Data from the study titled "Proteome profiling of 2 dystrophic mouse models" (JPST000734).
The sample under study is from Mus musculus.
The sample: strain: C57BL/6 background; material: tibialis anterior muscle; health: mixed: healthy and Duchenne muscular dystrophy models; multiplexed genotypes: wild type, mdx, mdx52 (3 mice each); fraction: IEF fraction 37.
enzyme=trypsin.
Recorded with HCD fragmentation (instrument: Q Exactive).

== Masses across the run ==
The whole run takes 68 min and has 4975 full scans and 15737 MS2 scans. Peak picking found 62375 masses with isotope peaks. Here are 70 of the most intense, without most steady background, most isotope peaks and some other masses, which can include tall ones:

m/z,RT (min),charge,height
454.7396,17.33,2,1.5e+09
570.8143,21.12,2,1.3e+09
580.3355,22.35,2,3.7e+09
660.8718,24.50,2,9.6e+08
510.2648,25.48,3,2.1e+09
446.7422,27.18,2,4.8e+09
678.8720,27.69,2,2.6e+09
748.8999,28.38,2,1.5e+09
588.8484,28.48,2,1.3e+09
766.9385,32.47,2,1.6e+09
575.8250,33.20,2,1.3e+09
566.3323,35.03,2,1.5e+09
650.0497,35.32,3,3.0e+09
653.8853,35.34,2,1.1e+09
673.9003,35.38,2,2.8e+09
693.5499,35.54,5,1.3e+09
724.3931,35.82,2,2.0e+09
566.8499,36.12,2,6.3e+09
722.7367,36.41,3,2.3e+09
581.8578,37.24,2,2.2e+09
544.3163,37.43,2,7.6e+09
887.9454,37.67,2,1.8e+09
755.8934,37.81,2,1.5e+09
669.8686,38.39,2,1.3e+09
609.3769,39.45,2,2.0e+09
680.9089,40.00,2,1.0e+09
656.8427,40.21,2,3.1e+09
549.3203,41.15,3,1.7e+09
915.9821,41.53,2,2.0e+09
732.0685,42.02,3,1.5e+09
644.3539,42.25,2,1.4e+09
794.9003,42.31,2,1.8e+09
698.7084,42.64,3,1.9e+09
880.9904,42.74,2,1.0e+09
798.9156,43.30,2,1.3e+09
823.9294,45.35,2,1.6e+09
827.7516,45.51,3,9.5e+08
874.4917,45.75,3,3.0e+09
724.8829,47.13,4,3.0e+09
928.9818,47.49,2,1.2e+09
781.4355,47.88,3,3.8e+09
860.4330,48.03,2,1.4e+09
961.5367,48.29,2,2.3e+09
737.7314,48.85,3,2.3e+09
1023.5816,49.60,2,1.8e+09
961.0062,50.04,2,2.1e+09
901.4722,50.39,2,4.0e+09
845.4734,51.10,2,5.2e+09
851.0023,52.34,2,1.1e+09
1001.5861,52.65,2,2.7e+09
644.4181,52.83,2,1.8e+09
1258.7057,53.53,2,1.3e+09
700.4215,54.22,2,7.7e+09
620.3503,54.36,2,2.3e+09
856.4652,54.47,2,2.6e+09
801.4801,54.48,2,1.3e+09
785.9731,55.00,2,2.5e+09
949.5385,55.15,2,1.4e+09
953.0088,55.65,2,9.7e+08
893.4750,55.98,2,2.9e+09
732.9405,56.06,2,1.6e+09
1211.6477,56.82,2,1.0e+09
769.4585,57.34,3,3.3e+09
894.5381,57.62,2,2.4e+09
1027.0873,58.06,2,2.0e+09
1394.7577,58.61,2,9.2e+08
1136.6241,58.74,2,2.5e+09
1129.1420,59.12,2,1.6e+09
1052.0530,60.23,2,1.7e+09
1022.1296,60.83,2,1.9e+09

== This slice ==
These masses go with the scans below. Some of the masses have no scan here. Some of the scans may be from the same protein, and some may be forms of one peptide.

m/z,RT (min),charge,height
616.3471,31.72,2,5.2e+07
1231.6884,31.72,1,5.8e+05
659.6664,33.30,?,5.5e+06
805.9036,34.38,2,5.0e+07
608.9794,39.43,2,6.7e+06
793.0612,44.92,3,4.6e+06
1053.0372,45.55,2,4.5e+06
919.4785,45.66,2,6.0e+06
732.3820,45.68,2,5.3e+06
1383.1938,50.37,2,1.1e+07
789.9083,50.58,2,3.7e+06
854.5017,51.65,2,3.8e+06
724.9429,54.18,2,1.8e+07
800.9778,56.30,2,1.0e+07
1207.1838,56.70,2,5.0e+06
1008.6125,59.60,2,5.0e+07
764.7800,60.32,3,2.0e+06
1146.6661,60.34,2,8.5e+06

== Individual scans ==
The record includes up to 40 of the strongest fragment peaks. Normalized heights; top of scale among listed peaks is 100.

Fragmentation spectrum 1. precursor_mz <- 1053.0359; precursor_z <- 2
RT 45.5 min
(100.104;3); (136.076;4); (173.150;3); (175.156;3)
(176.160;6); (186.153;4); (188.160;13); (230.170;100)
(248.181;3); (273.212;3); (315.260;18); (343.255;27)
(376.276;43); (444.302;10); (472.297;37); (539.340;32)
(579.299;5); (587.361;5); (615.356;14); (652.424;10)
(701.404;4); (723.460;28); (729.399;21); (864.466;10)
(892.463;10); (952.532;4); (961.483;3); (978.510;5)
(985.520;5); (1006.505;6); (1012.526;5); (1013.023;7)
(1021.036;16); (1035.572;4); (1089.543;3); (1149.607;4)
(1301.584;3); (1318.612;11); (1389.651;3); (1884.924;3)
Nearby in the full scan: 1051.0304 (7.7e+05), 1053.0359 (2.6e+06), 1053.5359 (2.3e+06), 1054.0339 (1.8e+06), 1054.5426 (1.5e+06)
Potential peptides:
#1 [+229.1629]-LEE[+14.0157]NYNM[+15.9949]NDALYK[+229.1629], probability 90%
Peak labels: 376.276 (y1), 539.340 (y2), 652.424 (y3), 723.460 (y4), 952.532 (y6), 343.255 (b1), 472.297 (b2), 615.356 (b3), 729.399 (b4), 892.463 (b5), 1006.505 (b6), 1035.572 (y7-CH4SO), 1149.607 (y8-CH4SO), 1089.543 (b7-CH4SO), 1318.612 (b9-CH4SO), 1389.651 (b10-CH4SO), 315.260 (a1), 444.302 (a2), 587.361 (a3), 701.404 (a4), 864.466 (a5), 978.510 (a6), 1021.036 (parent-CH4SO 2+), 136.076 (immonium Y), 230.170 (tag ion)

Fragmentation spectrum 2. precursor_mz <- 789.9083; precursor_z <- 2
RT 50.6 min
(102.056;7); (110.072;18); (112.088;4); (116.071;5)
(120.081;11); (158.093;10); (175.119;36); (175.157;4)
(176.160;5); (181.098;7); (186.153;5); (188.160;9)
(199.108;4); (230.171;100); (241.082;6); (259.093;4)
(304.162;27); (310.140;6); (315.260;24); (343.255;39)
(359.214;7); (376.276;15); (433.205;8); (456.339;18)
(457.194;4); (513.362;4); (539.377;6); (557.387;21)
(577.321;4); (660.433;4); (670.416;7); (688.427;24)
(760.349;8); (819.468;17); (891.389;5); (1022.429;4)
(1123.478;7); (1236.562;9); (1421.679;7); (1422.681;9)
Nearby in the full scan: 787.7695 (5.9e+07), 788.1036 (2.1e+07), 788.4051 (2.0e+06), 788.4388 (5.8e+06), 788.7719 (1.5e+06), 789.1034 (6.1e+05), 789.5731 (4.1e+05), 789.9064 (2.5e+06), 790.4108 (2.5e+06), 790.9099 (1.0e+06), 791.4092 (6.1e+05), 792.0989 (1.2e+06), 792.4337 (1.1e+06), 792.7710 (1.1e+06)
Potential peptides:
#1 [+229.1629]-LLTMMPTEEER, probability 99%
Peak labels: 175.119 (y1), 304.162 (y2), 433.205 (y3), 760.349 (y6), 891.389 (y7), 1022.429 (y8), 1123.478 (y9), 1236.562 (y10), 343.255 (b1), 456.339 (b2), 557.387 (b3), 688.427 (b4), 819.468 (b5), 158.093 (y1-NH3), 539.377 (b3-H2O), 670.416 (b4-H2O), 315.260 (a1), 660.433 (a4), 181.098 (internal PT-H2O), 199.108 (internal PT), 241.082 (internal EE-H2O), 259.093 (internal EE), 457.194 (internal PTEE), 102.056 (immonium E), 112.088 (immonium R-NH3), 230.171 (tag ion)

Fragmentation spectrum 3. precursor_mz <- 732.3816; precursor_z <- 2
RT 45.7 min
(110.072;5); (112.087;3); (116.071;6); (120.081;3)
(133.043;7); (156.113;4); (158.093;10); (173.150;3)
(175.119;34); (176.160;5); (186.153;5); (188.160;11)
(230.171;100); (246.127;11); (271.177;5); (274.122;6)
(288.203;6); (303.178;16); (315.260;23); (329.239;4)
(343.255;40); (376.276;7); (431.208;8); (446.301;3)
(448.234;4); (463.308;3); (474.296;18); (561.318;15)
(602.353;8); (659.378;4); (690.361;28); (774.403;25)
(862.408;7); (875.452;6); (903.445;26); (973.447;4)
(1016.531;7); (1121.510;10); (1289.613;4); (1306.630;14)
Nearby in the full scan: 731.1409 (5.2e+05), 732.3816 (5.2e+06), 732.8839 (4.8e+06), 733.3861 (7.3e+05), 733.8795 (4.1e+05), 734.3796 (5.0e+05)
Potential peptides:
#1 [+229.1629]-LMQGDEIC[+57.0215]LR, probability 99%
Peak labels: 175.119 (y1), 288.203 (y2), 448.234 (y3), 561.318 (y4), 690.361 (y5), 862.408 (y7), 1121.510 (y9), 343.255 (b1), 474.296 (b2), 602.353 (b3), 659.378 (b4), 774.403 (b5), 903.445 (b6), 1016.531 (b7), 158.093 (y1-NH3), 271.177 (y2-NH3), 431.208 (y3-NH3), 973.447 (y8-NH3), 315.260 (a1), 446.301 (a2), 875.452 (a6), 246.127 (internal IC[+57.0215]-CO), 274.122 (internal IC[+57.0215]), 112.087 (immonium R-NH3), 133.043 (immonium C(cam)), 230.171 (tag ion)

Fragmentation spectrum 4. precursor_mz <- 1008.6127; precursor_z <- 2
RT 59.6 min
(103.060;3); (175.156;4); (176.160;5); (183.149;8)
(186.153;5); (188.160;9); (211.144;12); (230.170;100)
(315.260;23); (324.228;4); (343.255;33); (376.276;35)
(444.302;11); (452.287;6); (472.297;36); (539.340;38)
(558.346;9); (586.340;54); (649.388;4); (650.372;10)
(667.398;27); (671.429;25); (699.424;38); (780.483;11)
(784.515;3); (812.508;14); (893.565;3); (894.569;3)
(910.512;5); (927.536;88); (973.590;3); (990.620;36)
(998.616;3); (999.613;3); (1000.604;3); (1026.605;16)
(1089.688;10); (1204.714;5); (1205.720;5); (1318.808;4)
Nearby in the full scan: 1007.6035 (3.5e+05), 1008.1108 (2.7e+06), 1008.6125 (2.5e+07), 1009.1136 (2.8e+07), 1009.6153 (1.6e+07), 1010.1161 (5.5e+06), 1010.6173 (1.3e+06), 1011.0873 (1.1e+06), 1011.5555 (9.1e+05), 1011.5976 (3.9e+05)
Potential peptides:
#1 [+229.1629]-LENLIDVPLIQYK[+229.1629], probability 99%
Peak labels: 376.276 (y1), 539.340 (y2), 667.398 (y3), 780.483 (y4), 893.565 (y5), 990.620 (y6), 1089.688 (y7), 1204.714 (y8), 343.255 (b1), 472.297 (b2), 586.340 (b3), 699.424 (b4), 812.508 (b5), 927.536 (b6), 1026.605 (b7), 649.388 (y3-H2O), 650.372 (y3-NH3), 973.590 (y6-NH3), 910.512 (b6-NH3), 315.260 (a1), 444.302 (a2), 558.346 (a3), 671.429 (a4), 784.515 (a5), 998.616 (a7), 999.613 (parent-H2O 2+), 183.149 (internal PL-CO), 211.144 (internal PL), 324.228 (internal PLI), 452.287 (internal PLIQ), 230.170 (tag ion), 1205.720 (y8 isotope)

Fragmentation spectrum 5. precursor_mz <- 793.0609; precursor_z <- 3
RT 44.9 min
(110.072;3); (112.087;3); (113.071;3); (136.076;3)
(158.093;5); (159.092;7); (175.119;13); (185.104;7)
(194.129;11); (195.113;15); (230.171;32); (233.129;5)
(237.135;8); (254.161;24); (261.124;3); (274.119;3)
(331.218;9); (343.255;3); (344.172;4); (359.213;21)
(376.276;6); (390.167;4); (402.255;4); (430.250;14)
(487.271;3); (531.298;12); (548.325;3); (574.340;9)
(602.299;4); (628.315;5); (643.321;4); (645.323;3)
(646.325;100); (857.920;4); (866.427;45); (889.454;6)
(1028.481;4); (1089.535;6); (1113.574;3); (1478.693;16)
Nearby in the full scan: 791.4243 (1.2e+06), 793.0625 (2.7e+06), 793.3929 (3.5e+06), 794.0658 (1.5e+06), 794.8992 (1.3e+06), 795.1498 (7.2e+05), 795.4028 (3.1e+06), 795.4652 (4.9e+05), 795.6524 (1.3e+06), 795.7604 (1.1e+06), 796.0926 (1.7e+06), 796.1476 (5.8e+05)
Potential peptides:
#1 [+229.1629]-EATDPRPYEAENAIE[+14.0157]SWR, probability 35%
Peak labels: 175.119 (y1), 889.454 (y7), 1089.535 (y9), 1478.693 (y12), 866.427 (y14 2+), 359.213 (b1), 430.250 (b2), 531.298 (b3), 646.325 (b4), 158.093 (y1-NH3), 344.172 (y2-NH3), 857.920 (y14-NH3 2+), 628.315 (b4-H2O), 331.218 (a1), 402.255 (a2), 233.129 (internal PY-CO), 254.161 (internal PR), 261.124 (internal PY), 274.119 (internal SW), 390.167 (internal PYE), 643.321 (internal PRPYE), 112.087 (immonium R-NH3), 136.076 (immonium Y), 159.092 (immonium W), 230.171 (tag ion)

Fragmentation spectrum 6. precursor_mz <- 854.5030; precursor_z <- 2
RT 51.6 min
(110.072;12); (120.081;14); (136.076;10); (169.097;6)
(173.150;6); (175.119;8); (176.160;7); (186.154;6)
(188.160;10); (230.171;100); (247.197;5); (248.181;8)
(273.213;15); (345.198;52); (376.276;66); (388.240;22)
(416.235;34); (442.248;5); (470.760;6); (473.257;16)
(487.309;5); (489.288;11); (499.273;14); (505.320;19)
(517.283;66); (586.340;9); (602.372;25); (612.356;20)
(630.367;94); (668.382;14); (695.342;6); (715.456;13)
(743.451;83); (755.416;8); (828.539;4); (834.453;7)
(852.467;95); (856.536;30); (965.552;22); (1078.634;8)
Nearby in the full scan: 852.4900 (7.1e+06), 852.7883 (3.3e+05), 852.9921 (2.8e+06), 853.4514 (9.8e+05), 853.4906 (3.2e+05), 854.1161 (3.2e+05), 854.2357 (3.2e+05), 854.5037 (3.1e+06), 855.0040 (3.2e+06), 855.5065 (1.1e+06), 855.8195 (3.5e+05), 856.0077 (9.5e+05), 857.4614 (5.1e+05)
Potential peptides:
#1 [+229.1629]-DATLLLPSYEK[+229.1629], probability 99%
Peak labels: 376.276 (y1), 505.320 (y2), 668.382 (y3), 755.416 (y4), 852.467 (y5), 965.552 (y6), 1078.634 (y7), 345.198 (b1), 416.235 (b2), 517.283 (b3), 630.367 (b4), 743.451 (b5), 856.536 (b6), 487.309 (y2-H2O), 834.453 (y5-H2O), 499.273 (b3-H2O), 612.356 (b4-H2O), 388.240 (a2), 489.288 (a3), 602.372 (a4), 715.456 (a5), 828.539 (a6), 136.076 (immonium Y), 230.171 (tag ion)

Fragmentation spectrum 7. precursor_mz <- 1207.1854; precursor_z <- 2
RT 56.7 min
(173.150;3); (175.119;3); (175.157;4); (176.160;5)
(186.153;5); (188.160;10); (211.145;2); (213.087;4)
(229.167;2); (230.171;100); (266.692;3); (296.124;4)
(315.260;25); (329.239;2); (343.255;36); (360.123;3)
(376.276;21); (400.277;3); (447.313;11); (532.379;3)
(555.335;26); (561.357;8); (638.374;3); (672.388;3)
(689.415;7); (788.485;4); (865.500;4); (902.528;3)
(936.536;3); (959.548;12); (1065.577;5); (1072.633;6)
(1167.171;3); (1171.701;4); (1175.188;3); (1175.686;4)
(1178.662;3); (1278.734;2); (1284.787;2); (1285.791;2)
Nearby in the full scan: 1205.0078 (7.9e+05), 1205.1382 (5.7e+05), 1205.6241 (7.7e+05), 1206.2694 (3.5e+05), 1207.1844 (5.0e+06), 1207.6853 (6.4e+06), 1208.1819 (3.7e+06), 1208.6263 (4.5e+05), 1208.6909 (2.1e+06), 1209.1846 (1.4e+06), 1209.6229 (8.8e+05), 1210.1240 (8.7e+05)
Potential peptides:
#1 [+229.1629]-LPDM[+15.9949]LNAEIVLGNVQNAK[+229.1629], probability 99%
Peak labels: 376.276 (y1), 447.313 (y2), 561.357 (y3), 689.415 (y4), 788.485 (y5), 902.528 (y6), 959.548 (y7), 1072.633 (y8), 1171.701 (y9), 1284.787 (y10), 343.255 (b1), 555.335 (b3), 672.388 (y4-NH3), 638.374 (b4-CH4SO), 865.500 (b6-CH4SO), 936.536 (b7-CH4SO), 1065.577 (b8-CH4SO), 1178.662 (b9-CH4SO), 315.260 (a1), 1175.188 (parent-CH4SO 2+), 213.087 (internal PD), 360.123 (internal PDM[+15.9949]), 230.171 (tag ion), 1175.686 (parent-CH4SO 2+ isotope), 1285.791 (y10 isotope)

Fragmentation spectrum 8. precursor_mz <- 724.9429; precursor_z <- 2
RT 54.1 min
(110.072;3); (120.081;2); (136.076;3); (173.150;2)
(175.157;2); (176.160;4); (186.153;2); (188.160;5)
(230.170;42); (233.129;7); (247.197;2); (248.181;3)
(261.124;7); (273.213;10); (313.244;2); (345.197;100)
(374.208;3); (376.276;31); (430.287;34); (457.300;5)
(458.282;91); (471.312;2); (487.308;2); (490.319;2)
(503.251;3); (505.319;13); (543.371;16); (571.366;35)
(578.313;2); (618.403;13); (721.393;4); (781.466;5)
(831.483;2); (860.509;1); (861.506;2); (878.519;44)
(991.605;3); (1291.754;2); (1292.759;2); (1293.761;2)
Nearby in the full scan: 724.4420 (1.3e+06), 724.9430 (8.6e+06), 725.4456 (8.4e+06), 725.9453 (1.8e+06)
Potential peptides:
#1 [+229.1629]-DLIPYLEK[+229.1629], probability 99%
Peak labels: 376.276 (y1), 505.319 (y2), 618.403 (y3), 781.466 (y4), 878.519 (y5), 991.605 (y6), 345.197 (b1), 458.282 (b2), 571.366 (b3), 831.483 (b5), 487.308 (y2-H2O), 860.509 (y5-H2O), 430.287 (a2), 543.371 (a3), 233.129 (internal PY-CO), 261.124 (internal PY), 374.208 (internal IPY), 503.251 (internal PYLE), 136.076 (immonium Y), 230.170 (tag ion)

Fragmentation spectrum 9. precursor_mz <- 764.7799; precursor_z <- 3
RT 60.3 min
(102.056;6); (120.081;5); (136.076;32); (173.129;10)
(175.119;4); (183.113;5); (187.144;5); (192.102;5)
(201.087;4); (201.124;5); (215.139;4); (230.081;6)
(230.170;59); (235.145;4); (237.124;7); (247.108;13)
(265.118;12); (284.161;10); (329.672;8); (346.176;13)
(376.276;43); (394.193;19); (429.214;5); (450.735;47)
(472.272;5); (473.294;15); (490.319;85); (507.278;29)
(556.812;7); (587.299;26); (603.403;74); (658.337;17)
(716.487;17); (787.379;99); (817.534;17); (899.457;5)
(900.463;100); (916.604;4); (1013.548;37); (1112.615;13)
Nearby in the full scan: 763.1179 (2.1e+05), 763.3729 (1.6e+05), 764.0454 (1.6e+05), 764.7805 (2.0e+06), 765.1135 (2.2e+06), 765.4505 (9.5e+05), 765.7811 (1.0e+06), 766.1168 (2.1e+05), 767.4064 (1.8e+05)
Potential peptides:
#1 [+229.1629]-NGADAELLVYTVTLINK[+229.1629], probability 99%
Peak labels: 376.276 (y1), 490.319 (y2), 603.403 (y3), 716.487 (y4), 817.534 (y5), 916.604 (y6), 472.272 (b3), 587.299 (b4), 658.337 (b5), 787.379 (b6), 900.463 (b7), 1013.548 (b8), 1112.615 (b9), 473.294 (y2-NH3), 173.129 (internal TV-CO), 183.113 (internal TV-H2O), 187.144 (internal TL-CO), 201.087 (internal AE), 201.124 (internal TV), 215.139 (internal TL), 237.124 (internal YT-CO), 247.108 (internal YT-H2O), 265.118 (internal YT), 102.056 (immonium E), 136.076 (immonium Y), 230.170 (tag ion)

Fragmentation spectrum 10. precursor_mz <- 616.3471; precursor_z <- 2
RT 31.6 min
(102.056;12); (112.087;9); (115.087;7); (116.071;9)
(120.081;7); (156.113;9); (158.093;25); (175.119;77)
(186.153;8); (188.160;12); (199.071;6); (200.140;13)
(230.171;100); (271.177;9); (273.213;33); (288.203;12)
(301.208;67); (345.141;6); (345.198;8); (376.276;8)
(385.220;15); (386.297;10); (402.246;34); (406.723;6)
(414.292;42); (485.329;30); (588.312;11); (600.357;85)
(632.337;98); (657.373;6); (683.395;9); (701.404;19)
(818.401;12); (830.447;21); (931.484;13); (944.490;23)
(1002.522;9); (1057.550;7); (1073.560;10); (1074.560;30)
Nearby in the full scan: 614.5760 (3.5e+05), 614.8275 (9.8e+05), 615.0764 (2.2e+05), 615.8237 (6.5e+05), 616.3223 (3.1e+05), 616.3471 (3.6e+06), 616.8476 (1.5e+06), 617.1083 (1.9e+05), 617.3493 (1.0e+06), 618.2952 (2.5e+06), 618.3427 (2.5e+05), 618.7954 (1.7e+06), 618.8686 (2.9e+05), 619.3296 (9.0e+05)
Potential peptides:
#1 [+229.1629]-ALADTENLR, probability 99%
Peak labels: 175.119 (y1), 288.203 (y2), 402.246 (y3), 632.337 (y5), 818.401 (y7), 931.484 (y8), 301.208 (b1), 414.292 (b2), 485.329 (b3), 600.357 (b4), 701.404 (b5), 830.447 (b6), 944.490 (b7), 158.093 (y1-NH3), 271.177 (y2-NH3), 385.220 (y3-NH3), 683.395 (b5-H2O), 273.213 (a1), 386.297 (a2), 345.141 (internal TEN), 102.056 (immonium E), 112.087 (immonium R-NH3), 230.171 (tag ion)

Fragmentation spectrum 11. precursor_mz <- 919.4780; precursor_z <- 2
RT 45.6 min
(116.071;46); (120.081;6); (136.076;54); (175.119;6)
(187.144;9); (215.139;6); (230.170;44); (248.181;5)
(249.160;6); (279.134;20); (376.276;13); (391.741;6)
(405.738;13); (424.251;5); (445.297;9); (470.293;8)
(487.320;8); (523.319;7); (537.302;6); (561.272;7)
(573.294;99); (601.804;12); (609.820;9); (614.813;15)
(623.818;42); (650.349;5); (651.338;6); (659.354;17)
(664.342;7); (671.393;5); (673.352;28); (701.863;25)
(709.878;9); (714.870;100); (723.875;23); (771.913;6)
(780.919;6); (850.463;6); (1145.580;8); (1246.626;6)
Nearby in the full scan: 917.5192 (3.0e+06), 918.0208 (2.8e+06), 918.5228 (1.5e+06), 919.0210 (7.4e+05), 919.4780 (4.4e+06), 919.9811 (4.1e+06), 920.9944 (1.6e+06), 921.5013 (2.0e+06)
Potential peptides:
#1 [+229.1629]-TRPPEGYDTVTLYP, probability 99%
Peak labels: 116.071 (y1), 279.134 (y2), 487.320 (b2), 1145.580 (b8), 573.294 (b8 2+), 1246.626 (b9), 623.818 (b9 2+), 673.352 (b10 2+), 723.875 (b11 2+), 470.293 (b2-NH3), 850.463 (b6-NH3), 614.813 (b9-H2O 2+), 664.342 (b10-H2O 2+), 714.870 (b11-H2O 2+), 187.144 (internal TL-CO), 215.139 (internal TL), 136.076 (immonium Y), 230.170 (tag ion)

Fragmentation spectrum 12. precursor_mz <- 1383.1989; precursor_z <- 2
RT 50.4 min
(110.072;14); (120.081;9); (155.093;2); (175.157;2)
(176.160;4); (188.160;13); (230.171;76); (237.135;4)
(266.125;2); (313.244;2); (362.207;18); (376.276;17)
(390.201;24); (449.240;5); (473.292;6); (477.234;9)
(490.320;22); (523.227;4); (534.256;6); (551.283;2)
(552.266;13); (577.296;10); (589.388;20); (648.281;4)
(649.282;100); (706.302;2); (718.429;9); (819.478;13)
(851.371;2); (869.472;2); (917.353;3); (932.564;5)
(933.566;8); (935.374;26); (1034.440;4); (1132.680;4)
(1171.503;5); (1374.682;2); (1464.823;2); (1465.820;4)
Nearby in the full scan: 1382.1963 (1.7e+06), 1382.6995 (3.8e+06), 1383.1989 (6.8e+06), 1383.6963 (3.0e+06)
Potential peptides:
#1 [+229.1629]-C[+57.0215]SGN[+0.9840]GGGDVHQGFQSLLTEVNK[+229.1629] at M+2, probability 90%
Peak labels: 376.276 (y1), 490.320 (y2), 589.388 (y3), 718.429 (y4), 819.478 (y5), 932.564 (y6), 1132.680 (y8), 1464.823 (y11), 390.201 (b1), 477.234 (b2), 534.256 (b3), 649.282 (b4), 706.302 (b5), 935.374 (b8), 1034.440 (b9), 1171.503 (b10), 473.292 (y2-NH3), 362.207 (a1), 449.240 (a2), 237.135 (internal VH), 266.125 (internal HQ), 110.072 (immonium H), 120.081 (immonium F), 230.171 (tag ion), 933.566 (y6 isotope), 1465.820 (y11 isotope)

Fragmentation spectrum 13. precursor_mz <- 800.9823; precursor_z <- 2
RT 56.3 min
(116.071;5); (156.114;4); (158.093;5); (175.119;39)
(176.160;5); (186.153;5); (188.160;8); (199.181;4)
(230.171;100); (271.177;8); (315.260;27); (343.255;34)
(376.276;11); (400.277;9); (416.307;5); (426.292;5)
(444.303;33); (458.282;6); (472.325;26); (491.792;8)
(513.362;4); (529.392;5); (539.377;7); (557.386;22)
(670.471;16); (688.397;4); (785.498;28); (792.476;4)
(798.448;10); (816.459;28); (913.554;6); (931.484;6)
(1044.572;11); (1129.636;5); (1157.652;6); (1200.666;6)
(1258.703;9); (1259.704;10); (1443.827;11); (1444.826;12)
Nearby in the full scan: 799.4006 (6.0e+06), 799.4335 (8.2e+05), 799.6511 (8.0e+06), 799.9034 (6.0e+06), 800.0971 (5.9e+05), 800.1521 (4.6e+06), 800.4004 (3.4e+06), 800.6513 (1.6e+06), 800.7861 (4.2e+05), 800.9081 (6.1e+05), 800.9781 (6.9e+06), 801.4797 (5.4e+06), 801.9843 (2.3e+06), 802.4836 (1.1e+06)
Potential peptides:
#1 [+229.1629]-LTILDQSEALIR, probability 99%
Peak labels: 175.119 (y1), 472.325 (y4), 688.397 (y6), 816.459 (y7), 931.484 (y8), 1044.572 (y9), 1157.652 (y10), 1258.703 (y11), 343.255 (b1), 444.303 (b2), 557.386 (b3), 670.471 (b4), 785.498 (b5), 913.554 (b6), 1129.636 (b8), 1200.666 (b9), 158.093 (y1-NH3), 271.177 (y2-NH3), 798.448 (y7-H2O), 426.292 (b2-H2O), 539.377 (b3-H2O), 315.260 (a1), 416.307 (a2), 529.392 (a3), 230.171 (tag ion), 1259.704 (y11 isotope)

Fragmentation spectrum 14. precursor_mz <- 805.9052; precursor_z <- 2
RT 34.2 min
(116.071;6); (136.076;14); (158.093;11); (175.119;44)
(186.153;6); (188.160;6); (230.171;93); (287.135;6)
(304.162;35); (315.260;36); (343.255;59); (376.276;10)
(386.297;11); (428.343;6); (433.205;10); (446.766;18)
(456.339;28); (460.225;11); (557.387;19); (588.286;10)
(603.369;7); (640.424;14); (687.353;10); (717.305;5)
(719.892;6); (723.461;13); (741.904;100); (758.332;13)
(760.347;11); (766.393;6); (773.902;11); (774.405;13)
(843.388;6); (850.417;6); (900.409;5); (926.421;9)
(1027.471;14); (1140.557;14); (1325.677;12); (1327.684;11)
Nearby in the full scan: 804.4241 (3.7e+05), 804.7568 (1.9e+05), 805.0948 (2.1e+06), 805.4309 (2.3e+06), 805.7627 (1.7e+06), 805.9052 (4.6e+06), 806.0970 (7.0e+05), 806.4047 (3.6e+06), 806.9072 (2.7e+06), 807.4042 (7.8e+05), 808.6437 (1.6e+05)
Compared with scan 2, the neutral mass is about 31.99 Da heavier. Shared peaks include that scan's b1, b2, b3, y1, y2, y3 and y6.
Potential peptides:
#1 [+229.1629]-LLTM[+15.9949]M[+15.9949]PTEEER, probability 99%
Peak labels: 175.119 (y1), 304.162 (y2), 433.205 (y3), 760.347 (y6), 343.255 (b1), 456.339 (b2), 557.387 (b3), 158.093 (y1-NH3), 287.135 (y2-NH3), 843.388 (y7-CH4SO), 640.424 (b4-CH4SO), 315.260 (a1), 428.343 (a2), 773.902 (parent-CH4SO 2+), 230.171 (tag ion), 774.405 (parent-CH4SO 2+ isotope)

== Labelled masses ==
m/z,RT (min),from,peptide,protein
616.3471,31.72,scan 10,[+229.1629]-ALADTENLR,Grpel1
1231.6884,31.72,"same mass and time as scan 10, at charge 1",[+229.1629]-ALADTENLR,Grpel1
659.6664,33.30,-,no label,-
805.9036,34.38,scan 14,[+229.1629]-LLTM[+15.9949]M[+15.9949]PTEEER,Fhod1
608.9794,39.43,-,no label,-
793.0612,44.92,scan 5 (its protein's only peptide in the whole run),[+229.1629]-EATDPRPYEAENAIE[+14.0157]SWR (only a guess),"Capza2, if the peptide is right (rests on one peptide)"
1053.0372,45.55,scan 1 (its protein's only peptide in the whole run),[+229.1629]-LEE[+14.0157]NYNM[+15.9949]NDALYK[+229.1629],Serpinb6 (rests on one peptide)
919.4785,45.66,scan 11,[+229.1629]-TRPPEGYDTVTLYP,Pdlim3
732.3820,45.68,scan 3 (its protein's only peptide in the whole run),[+229.1629]-LMQGDEIC[+57.0215]LR,Upf1 (rests on one peptide)
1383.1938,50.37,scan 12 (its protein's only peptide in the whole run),[+229.1629]-C[+57.0215]SGN[+0.9840]GGGDVHQGFQSLLTEVNK[+229.1629] at M+2,Serpinb6 (rests on one peptide)
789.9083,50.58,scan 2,[+229.1629]-LLTMMPTEEER,Fhod1
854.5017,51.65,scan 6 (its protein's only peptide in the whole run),[+229.1629]-DATLLLPSYEK[+229.1629],Dtx3 (rests on one peptide)
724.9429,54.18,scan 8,[+229.1629]-DLIPYLEK[+229.1629],Snrnp200
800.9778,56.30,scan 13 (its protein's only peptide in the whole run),[+229.1629]-LTILDQSEALIR,Traf6 (rests on one peptide)
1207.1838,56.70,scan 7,[+229.1629]-LPDM[+15.9949]LNAEIVLGNVQNAK[+229.1629],Snrnp200
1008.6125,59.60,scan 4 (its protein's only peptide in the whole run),[+229.1629]-LENLIDVPLIQYK[+229.1629],Tefm (rests on one peptide)
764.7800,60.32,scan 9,[+229.1629]-NGADAELLVYTVTLINK[+229.1629],Fhod1
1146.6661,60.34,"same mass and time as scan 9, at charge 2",[+229.1629]-NGADAELLVYTVTLINK[+229.1629],Fhod1

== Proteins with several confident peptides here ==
- Scans 1 and 12: 2 peptides of Serpin B6 (Serpinb6, Q60854). These scans cover residues 62-83 and 278-290 of its 378 residues.
- Scans 2, 9 and 14: 2 peptides of FH1/FH2 domain-containing protein 1 (Fhod1, Q6P9Q4). These scans cover residues 267-283 and 768-778 of its 1197 residues.
- Scans 7 and 8: 2 peptides of U5 small nuclear ribonucleoprotein 200 kDa helicase (Snrnp200, Q6P4T2). These scans cover residues 897-914 and 1596-1603 of its 2136 residues.